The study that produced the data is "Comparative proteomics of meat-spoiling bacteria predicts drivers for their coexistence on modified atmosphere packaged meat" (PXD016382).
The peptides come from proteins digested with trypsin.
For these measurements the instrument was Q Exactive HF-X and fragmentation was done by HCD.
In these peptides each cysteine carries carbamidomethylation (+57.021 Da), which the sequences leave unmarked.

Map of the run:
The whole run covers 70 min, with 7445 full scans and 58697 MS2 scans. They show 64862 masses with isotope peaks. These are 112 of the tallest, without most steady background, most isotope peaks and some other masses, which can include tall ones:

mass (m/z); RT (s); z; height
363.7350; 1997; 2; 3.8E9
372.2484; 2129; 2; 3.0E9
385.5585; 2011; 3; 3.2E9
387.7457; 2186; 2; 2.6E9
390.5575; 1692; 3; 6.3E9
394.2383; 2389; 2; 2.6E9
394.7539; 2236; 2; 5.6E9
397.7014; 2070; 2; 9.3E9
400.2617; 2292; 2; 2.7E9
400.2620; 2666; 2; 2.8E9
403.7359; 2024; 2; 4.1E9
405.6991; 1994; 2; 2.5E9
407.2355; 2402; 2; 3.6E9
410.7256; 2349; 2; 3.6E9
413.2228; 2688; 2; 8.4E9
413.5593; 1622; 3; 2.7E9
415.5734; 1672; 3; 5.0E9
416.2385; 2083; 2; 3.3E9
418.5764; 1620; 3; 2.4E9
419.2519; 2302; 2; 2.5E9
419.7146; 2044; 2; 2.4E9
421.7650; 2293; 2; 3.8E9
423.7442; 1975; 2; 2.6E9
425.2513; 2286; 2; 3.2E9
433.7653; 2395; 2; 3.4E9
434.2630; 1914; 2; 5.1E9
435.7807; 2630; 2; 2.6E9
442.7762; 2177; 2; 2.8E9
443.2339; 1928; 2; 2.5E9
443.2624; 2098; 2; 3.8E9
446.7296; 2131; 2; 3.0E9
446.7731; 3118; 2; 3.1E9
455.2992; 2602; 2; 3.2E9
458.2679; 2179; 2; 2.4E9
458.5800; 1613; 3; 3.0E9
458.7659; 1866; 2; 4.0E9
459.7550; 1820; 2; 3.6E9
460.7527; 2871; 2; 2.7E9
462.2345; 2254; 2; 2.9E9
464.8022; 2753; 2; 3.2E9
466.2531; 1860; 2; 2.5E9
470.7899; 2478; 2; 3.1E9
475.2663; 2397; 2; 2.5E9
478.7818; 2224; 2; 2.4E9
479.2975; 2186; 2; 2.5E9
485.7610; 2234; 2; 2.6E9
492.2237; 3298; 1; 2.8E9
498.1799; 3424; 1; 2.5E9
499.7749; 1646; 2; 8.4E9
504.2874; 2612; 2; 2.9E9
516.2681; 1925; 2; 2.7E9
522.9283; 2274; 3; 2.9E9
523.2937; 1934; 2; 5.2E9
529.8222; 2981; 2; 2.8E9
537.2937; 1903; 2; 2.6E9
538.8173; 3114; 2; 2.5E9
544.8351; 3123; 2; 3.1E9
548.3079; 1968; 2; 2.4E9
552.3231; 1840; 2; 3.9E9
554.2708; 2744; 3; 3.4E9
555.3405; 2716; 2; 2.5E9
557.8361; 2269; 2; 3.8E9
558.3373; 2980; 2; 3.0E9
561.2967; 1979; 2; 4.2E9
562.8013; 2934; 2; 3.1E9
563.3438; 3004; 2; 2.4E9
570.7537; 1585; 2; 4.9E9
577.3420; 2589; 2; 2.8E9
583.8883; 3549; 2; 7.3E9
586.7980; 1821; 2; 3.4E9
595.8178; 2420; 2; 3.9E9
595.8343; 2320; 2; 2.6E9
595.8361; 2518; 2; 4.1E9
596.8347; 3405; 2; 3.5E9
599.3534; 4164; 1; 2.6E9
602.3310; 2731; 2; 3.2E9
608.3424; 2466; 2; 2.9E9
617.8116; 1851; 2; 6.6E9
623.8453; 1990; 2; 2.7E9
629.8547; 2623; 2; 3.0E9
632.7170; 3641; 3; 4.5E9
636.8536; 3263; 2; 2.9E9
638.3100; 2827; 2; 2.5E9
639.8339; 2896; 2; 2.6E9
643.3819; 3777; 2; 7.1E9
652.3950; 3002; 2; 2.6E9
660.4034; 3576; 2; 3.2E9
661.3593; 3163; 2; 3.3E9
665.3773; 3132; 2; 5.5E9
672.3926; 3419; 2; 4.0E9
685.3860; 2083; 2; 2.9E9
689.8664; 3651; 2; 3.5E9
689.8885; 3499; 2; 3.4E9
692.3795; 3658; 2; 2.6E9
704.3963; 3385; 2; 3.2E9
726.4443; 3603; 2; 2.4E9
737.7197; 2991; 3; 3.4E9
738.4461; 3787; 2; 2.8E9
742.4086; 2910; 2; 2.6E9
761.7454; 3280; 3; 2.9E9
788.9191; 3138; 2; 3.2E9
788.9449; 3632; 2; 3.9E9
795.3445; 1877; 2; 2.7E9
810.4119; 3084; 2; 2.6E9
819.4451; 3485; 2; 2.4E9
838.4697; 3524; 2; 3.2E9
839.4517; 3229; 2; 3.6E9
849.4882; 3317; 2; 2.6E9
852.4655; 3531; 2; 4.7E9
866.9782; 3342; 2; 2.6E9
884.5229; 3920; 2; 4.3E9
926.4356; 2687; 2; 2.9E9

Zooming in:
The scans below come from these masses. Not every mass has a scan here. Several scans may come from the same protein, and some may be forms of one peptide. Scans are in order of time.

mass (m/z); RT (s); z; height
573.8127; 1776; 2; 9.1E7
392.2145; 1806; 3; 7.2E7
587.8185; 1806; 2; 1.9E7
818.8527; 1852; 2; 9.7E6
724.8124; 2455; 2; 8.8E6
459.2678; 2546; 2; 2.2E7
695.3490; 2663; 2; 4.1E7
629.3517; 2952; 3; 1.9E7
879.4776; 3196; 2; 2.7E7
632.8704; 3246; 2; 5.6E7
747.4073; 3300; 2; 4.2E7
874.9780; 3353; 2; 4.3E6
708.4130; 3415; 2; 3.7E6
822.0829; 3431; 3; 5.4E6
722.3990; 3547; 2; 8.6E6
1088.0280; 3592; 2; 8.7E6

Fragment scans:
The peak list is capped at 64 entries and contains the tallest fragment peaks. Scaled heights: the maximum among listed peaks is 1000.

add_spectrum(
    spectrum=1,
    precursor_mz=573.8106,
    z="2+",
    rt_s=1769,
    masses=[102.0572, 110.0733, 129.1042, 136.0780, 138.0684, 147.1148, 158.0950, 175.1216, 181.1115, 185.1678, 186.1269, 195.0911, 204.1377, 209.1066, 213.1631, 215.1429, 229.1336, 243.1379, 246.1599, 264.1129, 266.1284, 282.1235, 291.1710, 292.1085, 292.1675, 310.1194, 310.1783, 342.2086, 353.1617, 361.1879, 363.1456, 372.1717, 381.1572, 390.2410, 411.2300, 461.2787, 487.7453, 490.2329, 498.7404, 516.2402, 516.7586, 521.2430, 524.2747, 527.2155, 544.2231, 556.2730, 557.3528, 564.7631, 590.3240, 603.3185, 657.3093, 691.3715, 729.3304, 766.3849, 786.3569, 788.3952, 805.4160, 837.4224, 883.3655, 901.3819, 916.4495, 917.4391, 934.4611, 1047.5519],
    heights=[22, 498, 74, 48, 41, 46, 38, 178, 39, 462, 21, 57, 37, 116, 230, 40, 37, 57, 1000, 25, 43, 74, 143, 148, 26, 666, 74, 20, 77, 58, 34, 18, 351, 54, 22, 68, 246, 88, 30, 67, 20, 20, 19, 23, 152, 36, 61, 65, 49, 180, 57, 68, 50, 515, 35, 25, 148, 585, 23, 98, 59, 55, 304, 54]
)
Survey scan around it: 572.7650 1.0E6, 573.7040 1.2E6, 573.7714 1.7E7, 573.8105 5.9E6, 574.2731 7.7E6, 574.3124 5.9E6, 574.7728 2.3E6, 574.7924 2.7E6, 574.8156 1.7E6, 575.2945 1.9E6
Proposed sequence: VLENTEAVSGK
Confidence: very high, 99%
Lower-ranked matches: none found
Interpreted peaks: y1 147.1148; y2 204.1377; y3 291.1710; y4 390.2410; y5 461.2787; y6 590.3240; y7 691.3715; y8 805.4160; y9 934.4611; y10 1047.5519; y10++ 524.2747; b2 213.1631; b3 342.2086; y1-H2O 129.1042; y2-H2O 186.1269; y8-NH3 788.3952; y9-H2O 916.4495; y9-NH3 917.4391; a2 185.1678; imm. E 102.0572

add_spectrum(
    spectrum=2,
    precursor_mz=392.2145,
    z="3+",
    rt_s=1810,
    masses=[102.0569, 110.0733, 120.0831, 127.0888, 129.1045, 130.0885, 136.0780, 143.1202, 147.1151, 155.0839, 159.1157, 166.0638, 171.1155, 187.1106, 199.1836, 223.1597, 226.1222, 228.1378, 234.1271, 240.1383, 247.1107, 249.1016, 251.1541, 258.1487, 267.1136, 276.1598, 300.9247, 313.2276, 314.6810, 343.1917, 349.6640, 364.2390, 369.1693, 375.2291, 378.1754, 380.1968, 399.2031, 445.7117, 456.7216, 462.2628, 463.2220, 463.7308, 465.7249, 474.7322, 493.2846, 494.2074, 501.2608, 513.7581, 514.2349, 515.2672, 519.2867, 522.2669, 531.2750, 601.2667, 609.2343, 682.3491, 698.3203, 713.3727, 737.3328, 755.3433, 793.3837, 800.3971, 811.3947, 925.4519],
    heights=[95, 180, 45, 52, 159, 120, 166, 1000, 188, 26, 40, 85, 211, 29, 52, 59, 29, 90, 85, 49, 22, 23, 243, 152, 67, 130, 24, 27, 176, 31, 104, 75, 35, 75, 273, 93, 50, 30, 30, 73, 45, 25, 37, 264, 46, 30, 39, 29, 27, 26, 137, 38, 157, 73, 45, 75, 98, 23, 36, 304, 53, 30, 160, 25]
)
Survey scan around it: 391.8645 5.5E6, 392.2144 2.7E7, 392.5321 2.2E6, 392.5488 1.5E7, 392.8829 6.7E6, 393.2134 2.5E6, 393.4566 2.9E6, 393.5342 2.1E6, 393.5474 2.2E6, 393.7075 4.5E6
Proposed sequence: LLHEYGSVEK
Confidence: very high, 99%
Lower-ranked matches: none found
Interpreted peaks: y1 147.1151; y2 276.1598; y3 375.2291; y4 462.2628; y5 519.2867; y6 682.3491; y7 811.3947; y8++ 474.7322; y9++ 531.2750; b3 364.2390; b4 493.2846; b6 713.3727; y1-H2O 129.1045; y1-NH3 130.0885; y2-H2O 258.1487; y7-H2O 793.3837; y8-H2O++ 465.7249; y9-H2O++ 522.2669; a2 199.1836; int(LHE) 380.1968; imm. E 102.0569; imm. H 110.0733; imm. Y 136.0780

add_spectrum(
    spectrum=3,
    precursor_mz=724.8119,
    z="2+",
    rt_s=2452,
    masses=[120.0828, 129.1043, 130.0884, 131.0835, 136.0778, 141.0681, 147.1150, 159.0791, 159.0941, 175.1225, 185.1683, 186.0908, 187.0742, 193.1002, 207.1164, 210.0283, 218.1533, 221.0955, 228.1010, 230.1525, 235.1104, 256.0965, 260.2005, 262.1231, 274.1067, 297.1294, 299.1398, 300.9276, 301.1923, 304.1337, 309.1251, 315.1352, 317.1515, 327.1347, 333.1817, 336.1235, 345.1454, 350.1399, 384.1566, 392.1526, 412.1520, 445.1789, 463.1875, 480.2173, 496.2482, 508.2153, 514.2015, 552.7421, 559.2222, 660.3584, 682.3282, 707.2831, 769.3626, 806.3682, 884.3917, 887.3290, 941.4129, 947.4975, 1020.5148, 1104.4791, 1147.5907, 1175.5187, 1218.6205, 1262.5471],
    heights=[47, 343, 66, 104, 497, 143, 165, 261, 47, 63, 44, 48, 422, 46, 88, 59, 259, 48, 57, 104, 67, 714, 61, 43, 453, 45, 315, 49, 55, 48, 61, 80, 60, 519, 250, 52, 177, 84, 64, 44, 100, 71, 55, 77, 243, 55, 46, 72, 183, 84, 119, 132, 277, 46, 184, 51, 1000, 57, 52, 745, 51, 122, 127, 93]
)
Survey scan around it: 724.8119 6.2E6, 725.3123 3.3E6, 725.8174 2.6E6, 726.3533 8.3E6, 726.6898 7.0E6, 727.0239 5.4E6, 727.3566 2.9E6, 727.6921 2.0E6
Proposed sequence: ADSAYGDSWYDAK
Confidence: very high, 99%
Lower-ranked matches: none found
Interpreted peaks: y1 147.1150; y2 218.1533; y3 333.1817; y4 496.2482; y5 682.3282; y6 769.3626; y7 884.3917; y8 941.4129; y9 1104.4791; y9++ 552.7421; y10 1175.5187; y11 1262.5471; b2 187.0742; b3 274.1067; b4 345.1454; b5 508.2153; y1-H2O 129.1043; y1-NH3 130.0884; b3-H2O 256.0965; b4-H2O 327.1347; a2 159.0791; a4 317.1515; a5 480.2173; int(YG-CO) 193.1002; int(AY-CO) 207.1164; int(YG) 221.0955; int(AY) 235.1104; int(YGD) 336.1235; int(YDA) 350.1399; imm. Y 136.0778; imm. W 159.0941

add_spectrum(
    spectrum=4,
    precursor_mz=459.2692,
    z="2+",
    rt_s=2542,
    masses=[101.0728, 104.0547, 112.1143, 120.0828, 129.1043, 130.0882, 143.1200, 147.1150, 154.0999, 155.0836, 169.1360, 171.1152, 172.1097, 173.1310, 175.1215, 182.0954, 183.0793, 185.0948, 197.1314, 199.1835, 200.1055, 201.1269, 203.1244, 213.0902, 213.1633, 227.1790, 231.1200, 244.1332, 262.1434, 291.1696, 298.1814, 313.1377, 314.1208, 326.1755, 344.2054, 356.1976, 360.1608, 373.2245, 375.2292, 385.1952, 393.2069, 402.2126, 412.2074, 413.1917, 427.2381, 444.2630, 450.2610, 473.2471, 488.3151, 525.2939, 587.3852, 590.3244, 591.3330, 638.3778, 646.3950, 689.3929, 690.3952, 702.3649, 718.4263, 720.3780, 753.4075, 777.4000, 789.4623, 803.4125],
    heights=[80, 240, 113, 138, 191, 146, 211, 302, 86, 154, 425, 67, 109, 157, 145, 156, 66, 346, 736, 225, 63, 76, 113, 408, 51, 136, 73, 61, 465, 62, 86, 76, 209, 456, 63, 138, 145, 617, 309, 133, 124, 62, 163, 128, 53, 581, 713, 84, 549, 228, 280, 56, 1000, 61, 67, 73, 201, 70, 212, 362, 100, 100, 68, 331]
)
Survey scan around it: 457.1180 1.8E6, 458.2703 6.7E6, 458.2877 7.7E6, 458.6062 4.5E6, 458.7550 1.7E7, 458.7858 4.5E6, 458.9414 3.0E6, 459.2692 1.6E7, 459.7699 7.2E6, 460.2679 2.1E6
Proposed sequence: QAMVLLDK
Confidence: very high, 99%
Lower-ranked matches: none found
Interpreted peaks: y1 147.1150; y2 262.1434; y3 375.2292; y4 488.3151; y5 587.3852; y6 718.4263; y7 789.4623; b2 200.1055; y1-H2O 129.1043; y1-NH3 130.0882; y2-H2O 244.1332; b2-H2O 182.0954; b2-NH3 183.0793; b3-H2O 313.1377; b3-NH3 314.1208; b4-H2O 412.2074; b4-NH3 413.1917; b5-H2O 525.2939; b6-H2O 638.3778; b7-H2O 753.4075; a1 101.0728; a2 172.1097; precursor-H2O++ 450.2610; int(MVL) 344.2054; imm. M 104.0547

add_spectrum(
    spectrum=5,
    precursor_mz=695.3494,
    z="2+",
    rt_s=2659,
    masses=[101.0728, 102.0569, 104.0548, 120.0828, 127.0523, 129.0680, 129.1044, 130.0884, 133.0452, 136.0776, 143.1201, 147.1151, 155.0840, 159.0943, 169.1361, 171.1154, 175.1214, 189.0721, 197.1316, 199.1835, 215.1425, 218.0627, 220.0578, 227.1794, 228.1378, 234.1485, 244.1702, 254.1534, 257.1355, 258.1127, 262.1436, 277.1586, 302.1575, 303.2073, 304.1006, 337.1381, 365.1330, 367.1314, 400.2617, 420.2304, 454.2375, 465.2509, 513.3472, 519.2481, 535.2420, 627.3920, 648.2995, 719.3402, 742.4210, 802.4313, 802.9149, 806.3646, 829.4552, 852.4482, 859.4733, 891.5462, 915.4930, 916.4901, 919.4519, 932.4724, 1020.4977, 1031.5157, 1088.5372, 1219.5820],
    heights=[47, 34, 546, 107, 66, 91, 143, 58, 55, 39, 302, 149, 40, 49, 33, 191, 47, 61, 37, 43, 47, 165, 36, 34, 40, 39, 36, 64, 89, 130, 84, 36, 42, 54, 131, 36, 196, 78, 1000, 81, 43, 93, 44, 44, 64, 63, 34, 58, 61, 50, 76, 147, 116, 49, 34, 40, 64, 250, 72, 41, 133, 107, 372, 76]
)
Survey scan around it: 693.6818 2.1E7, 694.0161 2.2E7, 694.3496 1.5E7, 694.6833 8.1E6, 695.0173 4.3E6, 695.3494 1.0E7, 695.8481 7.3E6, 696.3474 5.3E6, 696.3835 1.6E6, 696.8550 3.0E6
Proposed sequence: GLMGDSSDNIPGVK
Confidence: very high, 99%
Lower-ranked matches: none found
Interpreted peaks: y1 147.1151; y3 303.2073; y4 400.2617; y5 513.3472; y6 627.3920; y7 742.4210; y8 829.4552; y9 916.4901; y10 1031.5157; y11 1088.5372; y12 1219.5820; b2 171.1154; b3 302.1575; y1-H2O 129.1044; y1-NH3 130.0884; a2 143.1201; int(PG) 155.0840; int(MG) 189.0721; int(NI) 228.1378; int(PGV) 254.1534; int(MGD) 304.1006; imm. M 104.0548
Likely interfering peptide: GAEITISAEGADEK (2+, m/z 695.85): b2 129.0680; b3 258.1127; y5 519.2481; y8 806.3646; y9 919.4519; y10 1020.4977

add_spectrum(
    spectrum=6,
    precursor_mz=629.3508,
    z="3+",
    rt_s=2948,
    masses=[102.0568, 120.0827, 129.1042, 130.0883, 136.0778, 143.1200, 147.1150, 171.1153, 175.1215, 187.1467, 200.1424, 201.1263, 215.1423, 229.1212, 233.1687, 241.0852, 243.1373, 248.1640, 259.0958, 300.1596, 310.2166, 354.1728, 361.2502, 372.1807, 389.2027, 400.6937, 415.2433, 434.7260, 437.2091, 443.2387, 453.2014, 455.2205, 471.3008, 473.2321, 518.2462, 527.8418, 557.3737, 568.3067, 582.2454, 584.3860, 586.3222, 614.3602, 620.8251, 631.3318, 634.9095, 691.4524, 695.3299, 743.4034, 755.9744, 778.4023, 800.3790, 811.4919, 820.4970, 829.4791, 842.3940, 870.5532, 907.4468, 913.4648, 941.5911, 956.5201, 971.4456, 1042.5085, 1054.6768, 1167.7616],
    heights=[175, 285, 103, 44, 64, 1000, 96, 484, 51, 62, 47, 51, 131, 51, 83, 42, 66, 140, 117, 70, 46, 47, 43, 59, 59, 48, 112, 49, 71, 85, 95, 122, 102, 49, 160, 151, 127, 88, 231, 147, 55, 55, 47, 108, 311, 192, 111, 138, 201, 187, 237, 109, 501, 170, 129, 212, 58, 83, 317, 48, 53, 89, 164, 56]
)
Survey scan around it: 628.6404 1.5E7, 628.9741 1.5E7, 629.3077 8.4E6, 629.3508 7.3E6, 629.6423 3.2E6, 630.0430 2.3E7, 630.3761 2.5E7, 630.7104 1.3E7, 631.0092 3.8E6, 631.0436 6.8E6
Proposed sequence: KGITDVEVNTPETLLEK
Confidence: high, 90%
Lower-ranked matches: none found
Interpreted peaks: y1 147.1150; y7 829.4791; y7++ 415.2433; b6 614.3602; b7 743.4034; b9 956.5201; y1-H2O 129.1042; y1-NH3 130.0883; imm. E 102.0568

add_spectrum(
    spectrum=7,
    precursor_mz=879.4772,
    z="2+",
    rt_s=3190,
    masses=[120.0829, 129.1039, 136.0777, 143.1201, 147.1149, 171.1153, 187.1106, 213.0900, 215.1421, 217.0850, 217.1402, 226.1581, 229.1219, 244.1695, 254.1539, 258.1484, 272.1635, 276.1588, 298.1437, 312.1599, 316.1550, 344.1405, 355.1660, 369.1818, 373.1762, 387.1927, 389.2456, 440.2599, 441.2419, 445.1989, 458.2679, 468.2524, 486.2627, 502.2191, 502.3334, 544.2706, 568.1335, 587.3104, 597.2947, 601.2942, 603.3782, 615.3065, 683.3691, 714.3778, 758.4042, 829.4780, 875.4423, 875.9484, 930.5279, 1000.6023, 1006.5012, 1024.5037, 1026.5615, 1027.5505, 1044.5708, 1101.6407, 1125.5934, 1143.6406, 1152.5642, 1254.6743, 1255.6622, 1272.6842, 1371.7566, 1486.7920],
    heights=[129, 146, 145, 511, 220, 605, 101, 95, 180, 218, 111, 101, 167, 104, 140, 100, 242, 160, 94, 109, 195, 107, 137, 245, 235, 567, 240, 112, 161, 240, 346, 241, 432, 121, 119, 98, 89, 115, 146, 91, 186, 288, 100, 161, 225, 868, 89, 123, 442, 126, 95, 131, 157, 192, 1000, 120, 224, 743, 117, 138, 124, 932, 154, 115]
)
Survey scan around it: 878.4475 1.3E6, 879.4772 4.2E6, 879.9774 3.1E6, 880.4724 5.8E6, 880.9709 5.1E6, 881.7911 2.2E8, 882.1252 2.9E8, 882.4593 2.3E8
Relative to scan 6, this peptide measures about 128.09 Da lighter. The peaks in common include scan 6's y1 and y7. Moved by the same mass: scan 6's b6 to 486.2627 (b5 here), b7 to 615.3065 (b6 here).
Proposed sequence: GITDVEVNTPETLLEK
Confidence: very high, 99%
Lower-ranked matches: none found
Interpreted peaks: y1 147.1149; y2 276.1588; y3 389.2456; y4 502.3334; y5 603.3782; y7 829.4780; y8 930.5279; y9 1044.5708; y10 1143.6406; y11 1272.6842; y12 1371.7566; y13 1486.7920; b2 171.1153; b3 272.1635; b4 387.1927; b5 486.2627; b6 615.3065; b7 714.3778; y1-H2O 129.1039; y2-H2O 258.1484; y9-H2O 1026.5615; y9-NH3 1027.5505; y11-H2O 1254.6743; y11-NH3 1255.6622; b3-H2O 254.1539; b4-H2O 369.1818; b5-H2O 468.2524; b6-H2O 597.2947; a2 143.1201; a3 244.1695; a5 458.2679; a6 587.3104; int(IT) 215.1421; int(TD) 217.0850; int(VE) 229.1219; int(TDV-H2O) 298.1437; int(TDV) 316.1550; int(PETL) 441.2419; int(TDVE) 445.1989; int(PETLLE) 683.3691

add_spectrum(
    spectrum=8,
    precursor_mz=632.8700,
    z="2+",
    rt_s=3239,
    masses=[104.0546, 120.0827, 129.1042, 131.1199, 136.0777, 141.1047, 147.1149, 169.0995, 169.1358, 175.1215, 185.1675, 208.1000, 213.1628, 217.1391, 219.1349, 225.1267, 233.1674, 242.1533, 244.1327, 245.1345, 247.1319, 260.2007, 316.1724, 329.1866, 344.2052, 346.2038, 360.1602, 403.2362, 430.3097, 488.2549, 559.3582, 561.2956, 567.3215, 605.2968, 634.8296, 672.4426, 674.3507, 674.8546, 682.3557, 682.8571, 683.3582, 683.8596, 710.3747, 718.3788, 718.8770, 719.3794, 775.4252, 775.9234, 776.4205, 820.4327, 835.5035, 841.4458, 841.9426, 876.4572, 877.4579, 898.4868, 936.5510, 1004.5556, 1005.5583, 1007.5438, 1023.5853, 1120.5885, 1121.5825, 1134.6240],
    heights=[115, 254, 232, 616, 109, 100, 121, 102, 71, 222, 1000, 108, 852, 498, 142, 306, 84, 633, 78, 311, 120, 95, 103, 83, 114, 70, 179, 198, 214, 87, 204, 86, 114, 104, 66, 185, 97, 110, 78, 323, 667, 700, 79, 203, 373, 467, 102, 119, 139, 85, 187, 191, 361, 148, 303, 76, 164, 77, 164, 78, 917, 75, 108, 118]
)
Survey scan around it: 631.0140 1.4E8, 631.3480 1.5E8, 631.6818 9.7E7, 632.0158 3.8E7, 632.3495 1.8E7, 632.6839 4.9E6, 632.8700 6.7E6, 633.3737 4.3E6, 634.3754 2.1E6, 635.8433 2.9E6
Proposed sequence: LQSTYIEGLLK
Confidence: very high, 99%
Lower-ranked matches: none found
Interpreted peaks: y1 147.1149; y2 260.2007; y4 430.3097; y5 559.3582; y6 672.4426; y7 835.5035; y8 936.5510; y9 1023.5853; b2 242.1533; b3 329.1866; y1-H2O 129.1042; y10-NH3 1134.6240; y10-H2O++ 567.3215; b2-NH3 225.1267; imm. Y 136.0777

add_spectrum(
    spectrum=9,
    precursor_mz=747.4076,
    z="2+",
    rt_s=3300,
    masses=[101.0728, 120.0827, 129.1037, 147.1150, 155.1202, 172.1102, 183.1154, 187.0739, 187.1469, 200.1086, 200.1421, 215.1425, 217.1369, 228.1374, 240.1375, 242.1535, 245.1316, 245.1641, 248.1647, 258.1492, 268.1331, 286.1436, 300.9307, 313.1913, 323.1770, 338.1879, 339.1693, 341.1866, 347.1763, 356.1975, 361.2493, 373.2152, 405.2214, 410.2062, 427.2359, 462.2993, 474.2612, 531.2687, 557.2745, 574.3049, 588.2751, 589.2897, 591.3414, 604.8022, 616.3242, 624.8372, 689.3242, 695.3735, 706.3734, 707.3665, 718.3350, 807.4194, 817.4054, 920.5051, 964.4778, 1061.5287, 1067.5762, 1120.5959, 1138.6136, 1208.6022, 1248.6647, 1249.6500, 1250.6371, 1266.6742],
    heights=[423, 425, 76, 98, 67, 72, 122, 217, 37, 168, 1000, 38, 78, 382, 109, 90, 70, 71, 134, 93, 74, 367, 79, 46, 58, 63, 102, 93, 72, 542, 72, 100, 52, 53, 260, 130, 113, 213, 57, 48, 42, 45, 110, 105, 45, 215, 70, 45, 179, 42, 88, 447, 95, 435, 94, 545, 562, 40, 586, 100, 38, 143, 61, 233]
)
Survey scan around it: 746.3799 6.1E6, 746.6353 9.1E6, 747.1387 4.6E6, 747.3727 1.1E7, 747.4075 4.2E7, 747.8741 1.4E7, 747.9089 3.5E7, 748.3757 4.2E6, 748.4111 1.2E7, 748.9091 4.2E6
Proposed sequence: NLQAFLTDETLTK
Confidence: very high, 99%
Lower-ranked matches: none found
Interpreted peaks: y1 147.1150; y2 248.1647; y3 361.2493; y4 462.2993; y5 591.3414; y6 706.3734; y7 807.4194; y8 920.5051; y9 1067.5762; y10 1138.6136; y11 1266.6742; b2 228.1374; b3 356.1975; b4 427.2359; b5 574.3049; y1-H2O 129.1037; y10-H2O 1120.5959; y11-H2O 1248.6647; y11-NH3 1249.6500; y11-H2O++ 624.8372; b3-H2O 338.1879; b3-NH3 339.1693; b4-NH3 410.2062; b5-NH3 557.2745; a2 200.1421; int(LT-CO) 187.1469; int(LT) 215.1425; int(LQ) 242.1535; int(LQA) 313.1913; int(QAF) 347.1763; imm. Q 101.0728; imm. F 120.0827
Likely interfering peptide: EGVFPFVEDTPEK (2+, m/z 747.37): b2 187.0739; b3 286.1436; y3 373.2152; y4 474.2612; y5 589.2897; y6 718.3350; y7 817.4054; y8 964.4778; y9 1061.5287; y10 1208.6022

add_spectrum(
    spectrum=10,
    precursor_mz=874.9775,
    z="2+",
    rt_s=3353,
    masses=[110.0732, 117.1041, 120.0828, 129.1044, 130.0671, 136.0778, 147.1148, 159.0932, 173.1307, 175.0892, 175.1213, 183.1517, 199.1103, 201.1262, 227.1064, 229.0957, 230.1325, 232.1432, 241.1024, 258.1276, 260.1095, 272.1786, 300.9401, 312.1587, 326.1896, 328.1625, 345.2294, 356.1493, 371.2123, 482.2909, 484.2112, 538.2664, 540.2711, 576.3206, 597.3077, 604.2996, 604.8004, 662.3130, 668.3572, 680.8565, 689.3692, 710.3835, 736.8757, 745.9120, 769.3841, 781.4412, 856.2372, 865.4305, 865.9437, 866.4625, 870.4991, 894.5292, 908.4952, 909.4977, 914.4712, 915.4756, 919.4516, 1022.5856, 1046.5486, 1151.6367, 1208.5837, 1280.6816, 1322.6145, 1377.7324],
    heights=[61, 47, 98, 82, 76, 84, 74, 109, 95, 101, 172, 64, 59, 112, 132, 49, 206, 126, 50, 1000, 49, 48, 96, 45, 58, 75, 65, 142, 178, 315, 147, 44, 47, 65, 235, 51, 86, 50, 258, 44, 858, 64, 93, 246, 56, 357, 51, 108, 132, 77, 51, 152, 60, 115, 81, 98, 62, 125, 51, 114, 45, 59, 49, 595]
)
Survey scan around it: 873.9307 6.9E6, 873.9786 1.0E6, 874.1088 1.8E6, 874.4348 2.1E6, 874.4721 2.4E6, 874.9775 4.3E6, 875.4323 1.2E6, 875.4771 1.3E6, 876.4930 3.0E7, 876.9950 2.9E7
Proposed sequence: WALPEEQILADHLGR as its M+1 isotope
Confidence: very high, 99%
Lower-ranked matches: none found
Interpreted peaks: y1 175.1213; y2 232.1432; y3 345.2294; y4 482.2909; y6 668.3572; y7 781.4412; y8 894.5292; y9 1022.5856; y10 1151.6367; y10++ 576.3206; y11 1280.6816; y12 1377.7324; y12++ 689.3692; y13++ 745.9120; b2 258.1276; b3 371.2123; b5 597.3077; y12-NH3++ 680.8565; a2 230.1325; int(PE-CO) 199.1103; int(PE) 227.1064; int(PEE) 356.1493; int(PEEQ) 484.2112; int(PEEQIL) 710.3835; imm. H 110.0732; imm. W 159.0932

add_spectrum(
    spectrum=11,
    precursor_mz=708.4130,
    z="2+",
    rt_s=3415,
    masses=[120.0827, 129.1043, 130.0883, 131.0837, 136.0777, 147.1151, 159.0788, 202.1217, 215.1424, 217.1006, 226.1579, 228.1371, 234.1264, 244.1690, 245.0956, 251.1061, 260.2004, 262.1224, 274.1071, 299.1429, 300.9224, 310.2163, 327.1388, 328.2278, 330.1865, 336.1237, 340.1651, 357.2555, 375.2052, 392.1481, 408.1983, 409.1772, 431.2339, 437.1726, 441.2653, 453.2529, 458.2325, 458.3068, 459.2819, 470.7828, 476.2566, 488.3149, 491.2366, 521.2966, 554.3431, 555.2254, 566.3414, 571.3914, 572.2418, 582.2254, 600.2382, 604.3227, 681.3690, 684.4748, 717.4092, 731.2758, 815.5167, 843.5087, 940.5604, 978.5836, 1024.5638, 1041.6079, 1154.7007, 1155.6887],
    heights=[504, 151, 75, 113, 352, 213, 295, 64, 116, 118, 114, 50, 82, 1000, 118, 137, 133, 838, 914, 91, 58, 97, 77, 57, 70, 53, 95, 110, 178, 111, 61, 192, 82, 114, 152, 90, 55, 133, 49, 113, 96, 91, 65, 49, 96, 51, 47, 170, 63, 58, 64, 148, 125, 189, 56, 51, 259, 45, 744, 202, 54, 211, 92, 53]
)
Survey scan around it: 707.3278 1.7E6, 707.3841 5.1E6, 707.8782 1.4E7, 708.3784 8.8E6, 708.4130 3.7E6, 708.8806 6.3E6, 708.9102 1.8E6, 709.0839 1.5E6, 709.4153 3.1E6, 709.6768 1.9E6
Proposed sequence: FNLTPNQIIDLK
Confidence: high, 90%
Lower-ranked matches: none found
Interpreted peaks: y1 147.1151; y2 260.2004; y4 488.3149; y7 843.5087; y8 940.5604; y8++ 470.7828; y9 1041.6079; y10 1154.7007; b2 262.1224; b3 375.2052; b4 476.2566; y1-H2O 129.1043; y1-NH3 130.0883; b2-NH3 245.0956; b9-NH3 1024.5638; a2 234.1264; int(PNQ) 340.1651; int(PNQI) 453.2529; int(PNQII) 566.3414; int(PNQIID) 681.3690; imm. F 120.0827

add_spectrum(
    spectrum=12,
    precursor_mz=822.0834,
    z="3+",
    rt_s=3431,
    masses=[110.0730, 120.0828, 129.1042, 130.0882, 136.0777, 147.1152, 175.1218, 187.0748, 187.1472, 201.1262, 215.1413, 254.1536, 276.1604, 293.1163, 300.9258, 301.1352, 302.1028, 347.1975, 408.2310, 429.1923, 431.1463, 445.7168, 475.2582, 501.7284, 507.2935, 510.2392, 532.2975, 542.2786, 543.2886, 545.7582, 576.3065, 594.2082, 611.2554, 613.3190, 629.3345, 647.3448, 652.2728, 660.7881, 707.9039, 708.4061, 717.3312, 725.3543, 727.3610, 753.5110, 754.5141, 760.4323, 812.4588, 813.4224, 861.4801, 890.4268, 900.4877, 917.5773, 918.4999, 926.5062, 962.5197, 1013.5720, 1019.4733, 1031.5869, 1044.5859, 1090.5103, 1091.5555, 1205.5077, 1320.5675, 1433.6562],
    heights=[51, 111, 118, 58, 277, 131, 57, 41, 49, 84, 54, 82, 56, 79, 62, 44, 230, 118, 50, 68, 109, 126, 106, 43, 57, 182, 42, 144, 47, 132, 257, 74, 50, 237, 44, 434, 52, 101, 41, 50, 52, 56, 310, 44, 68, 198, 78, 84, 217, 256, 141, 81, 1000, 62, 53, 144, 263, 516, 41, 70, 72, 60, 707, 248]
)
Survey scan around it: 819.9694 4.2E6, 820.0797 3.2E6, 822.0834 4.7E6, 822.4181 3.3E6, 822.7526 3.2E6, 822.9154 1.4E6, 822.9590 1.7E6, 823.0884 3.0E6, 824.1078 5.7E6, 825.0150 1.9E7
Proposed sequence: HYQLANYEADDIIGTLATQAEK
Confidence: very high, 99%
Lower-ranked matches: none found
Interpreted peaks: y1 147.1152; y2 276.1604; y3 347.1975; y4 475.2582; y5 576.3065; y6 647.3448; y7 760.4323; y8 861.4801; y9 918.4999; y10 1031.5869; b2 301.1352; b3 429.1923; b4 542.2786; b5 613.3190; b6 727.3610; b7 890.4268; b7++ 445.7168; b8 1019.4733; b8++ 510.2392; b9 1090.5103; b9++ 545.7582; b11 1320.5675; b11++ 660.7881; b12 1433.6562; b12++ 717.3312; y1-H2O 129.1042; y1-NH3 130.0882; y6-H2O 629.3345; y9-H2O 900.4877; y10-H2O 1013.5720; y10-H2O++ 507.2935; b8-NH3++ 501.7284; b11-NH3++ 652.2728; int(AD) 187.0748; int(TL-CO) 187.1472; int(TL) 215.1413; int(YE) 293.1163; int(ADD) 302.1028; int(EADD) 431.1463; imm. H 110.0730; imm. Y 136.0777

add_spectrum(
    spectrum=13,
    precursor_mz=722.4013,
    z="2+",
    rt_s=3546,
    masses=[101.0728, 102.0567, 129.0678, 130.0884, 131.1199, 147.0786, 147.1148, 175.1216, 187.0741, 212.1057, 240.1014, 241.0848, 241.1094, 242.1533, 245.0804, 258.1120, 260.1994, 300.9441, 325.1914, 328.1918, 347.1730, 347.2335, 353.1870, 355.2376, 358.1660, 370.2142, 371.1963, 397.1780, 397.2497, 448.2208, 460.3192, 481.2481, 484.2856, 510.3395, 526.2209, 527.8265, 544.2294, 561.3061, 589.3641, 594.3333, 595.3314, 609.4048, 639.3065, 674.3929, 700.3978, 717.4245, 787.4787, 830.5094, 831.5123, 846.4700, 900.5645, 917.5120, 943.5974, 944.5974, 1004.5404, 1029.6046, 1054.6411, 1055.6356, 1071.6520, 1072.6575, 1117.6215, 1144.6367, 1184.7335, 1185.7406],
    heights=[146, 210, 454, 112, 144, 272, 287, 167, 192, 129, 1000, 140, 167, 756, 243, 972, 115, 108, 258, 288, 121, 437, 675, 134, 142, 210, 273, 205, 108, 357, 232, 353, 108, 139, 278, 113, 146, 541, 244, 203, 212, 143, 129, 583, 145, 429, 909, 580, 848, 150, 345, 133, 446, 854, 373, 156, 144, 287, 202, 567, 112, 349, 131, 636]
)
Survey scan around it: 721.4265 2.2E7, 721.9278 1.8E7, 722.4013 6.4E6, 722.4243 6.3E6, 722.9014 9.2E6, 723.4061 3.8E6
Proposed sequence: EGIDEILIITGDR
Confidence: very high, 99%
Lower-ranked matches: none found
Interpreted peaks: y1 175.1216; y3 347.1730; y4 448.2208; y5 561.3061; y6 674.3929; y7 787.4787; y8 900.5645; y9 1029.6046; y10 1144.6367; b2 187.0741; b5 544.2294; b4-H2O 397.1780; b5-H2O 526.2209; b6-H2O 639.3065; a1 102.0567; int(IDE) 358.1660
Likely interfering peptide: EQLQLLQELSLK (2+, m/z 721.43): y1 147.1148; b2 258.1120; y2 260.1994; y3 347.2335; b3 371.1963; y4 460.3192; y5 589.3641; y6 717.4245; y7 830.5094; y8 943.5974; y9 1071.6520

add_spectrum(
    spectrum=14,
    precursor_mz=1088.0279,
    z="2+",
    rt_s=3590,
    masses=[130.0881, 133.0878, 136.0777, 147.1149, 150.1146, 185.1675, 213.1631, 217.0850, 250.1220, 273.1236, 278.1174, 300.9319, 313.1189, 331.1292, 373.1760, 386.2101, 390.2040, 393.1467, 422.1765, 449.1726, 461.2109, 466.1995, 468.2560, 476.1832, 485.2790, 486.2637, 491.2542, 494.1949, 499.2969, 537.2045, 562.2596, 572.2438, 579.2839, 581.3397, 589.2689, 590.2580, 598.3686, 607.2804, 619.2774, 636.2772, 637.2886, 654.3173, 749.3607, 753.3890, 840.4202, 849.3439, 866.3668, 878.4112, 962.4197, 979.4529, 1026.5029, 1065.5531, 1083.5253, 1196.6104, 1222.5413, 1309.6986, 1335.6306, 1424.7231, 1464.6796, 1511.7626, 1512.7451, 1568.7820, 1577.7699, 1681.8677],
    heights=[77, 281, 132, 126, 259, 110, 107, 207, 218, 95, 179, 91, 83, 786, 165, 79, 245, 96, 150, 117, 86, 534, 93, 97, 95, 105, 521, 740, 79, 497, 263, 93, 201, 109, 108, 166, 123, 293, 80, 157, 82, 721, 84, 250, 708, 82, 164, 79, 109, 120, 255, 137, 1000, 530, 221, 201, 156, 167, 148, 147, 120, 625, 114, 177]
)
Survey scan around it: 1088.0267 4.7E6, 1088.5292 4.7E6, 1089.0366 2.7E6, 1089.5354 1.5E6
Proposed sequence: TDNYLGSDILGWSVYTNEK
Confidence: very high, 99%
Lower-ranked matches: none found
Interpreted peaks: y1 147.1149; y3 390.2040; y4 491.2542; y5 654.3173; y6 753.3890; y7 840.4202; y8 1026.5029; y9 1083.5253; y10 1196.6104; y11 1309.6986; y12 1424.7231; y13 1511.7626; y14 1568.7820; y15 1681.8677; b2 217.0850; b3 331.1292; b4 494.1949; b5 607.2804; b8 866.3668; b9 979.4529; b12 1335.6306; y1-NH3 130.0881; y3-NH3 373.1760; y5-NH3 637.2886; b3-H2O 313.1189; b4-H2O 476.1832; b5-H2O 589.2689; b5-NH3 590.2580; b8-NH3 849.3439; b9-NH3 962.4197; a4 466.1995; a5 579.2839; int(NY-CO) 250.1220; int(NY) 278.1174; int(DNY) 393.1467; imm. Y 136.0777

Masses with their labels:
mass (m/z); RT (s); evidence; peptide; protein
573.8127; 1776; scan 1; VLENTEAVSGK; polA
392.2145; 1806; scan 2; LLHEYGSVEK; polA
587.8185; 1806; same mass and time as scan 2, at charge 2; LLHEYGSVEK; polA
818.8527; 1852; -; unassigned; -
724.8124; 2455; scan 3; ADSAYGDSWYDAK; polA
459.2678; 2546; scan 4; QAMVLLDK; polA
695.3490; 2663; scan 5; GLMGDSSDNIPGVK; polA
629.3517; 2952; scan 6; KGITDVEVNTPETLLEK; polA
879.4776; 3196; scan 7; GITDVEVNTPETLLEK; polA
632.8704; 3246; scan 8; LQSTYIEGLLK; polA
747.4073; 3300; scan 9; NLQAFLTDETLTK; polA
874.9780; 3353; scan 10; WALPEEQILADHLGR as its M+1 isotope; polA
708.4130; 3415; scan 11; FNLTPNQIIDLK; polA
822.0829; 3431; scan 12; HYQLANYEADDIIGTLATQAEK; polA
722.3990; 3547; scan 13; EGIDEILIITGDR; polA
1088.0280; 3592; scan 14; TDNYLGSDILGWSVYTNEK; polA

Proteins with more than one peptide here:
- Scans 1, 2, 3, 4, 5, 6, 7, 8, 9, 10, 11, 12, 13 and 14: 14 peptides of DNA polymerase I (polA, A0A1D2LXK9). These scans cover residues 103-137, 154-196, 206-226, 327-345, 359-371, 438-452, 586-596, 809-816 and 867-879 of its 879 residues.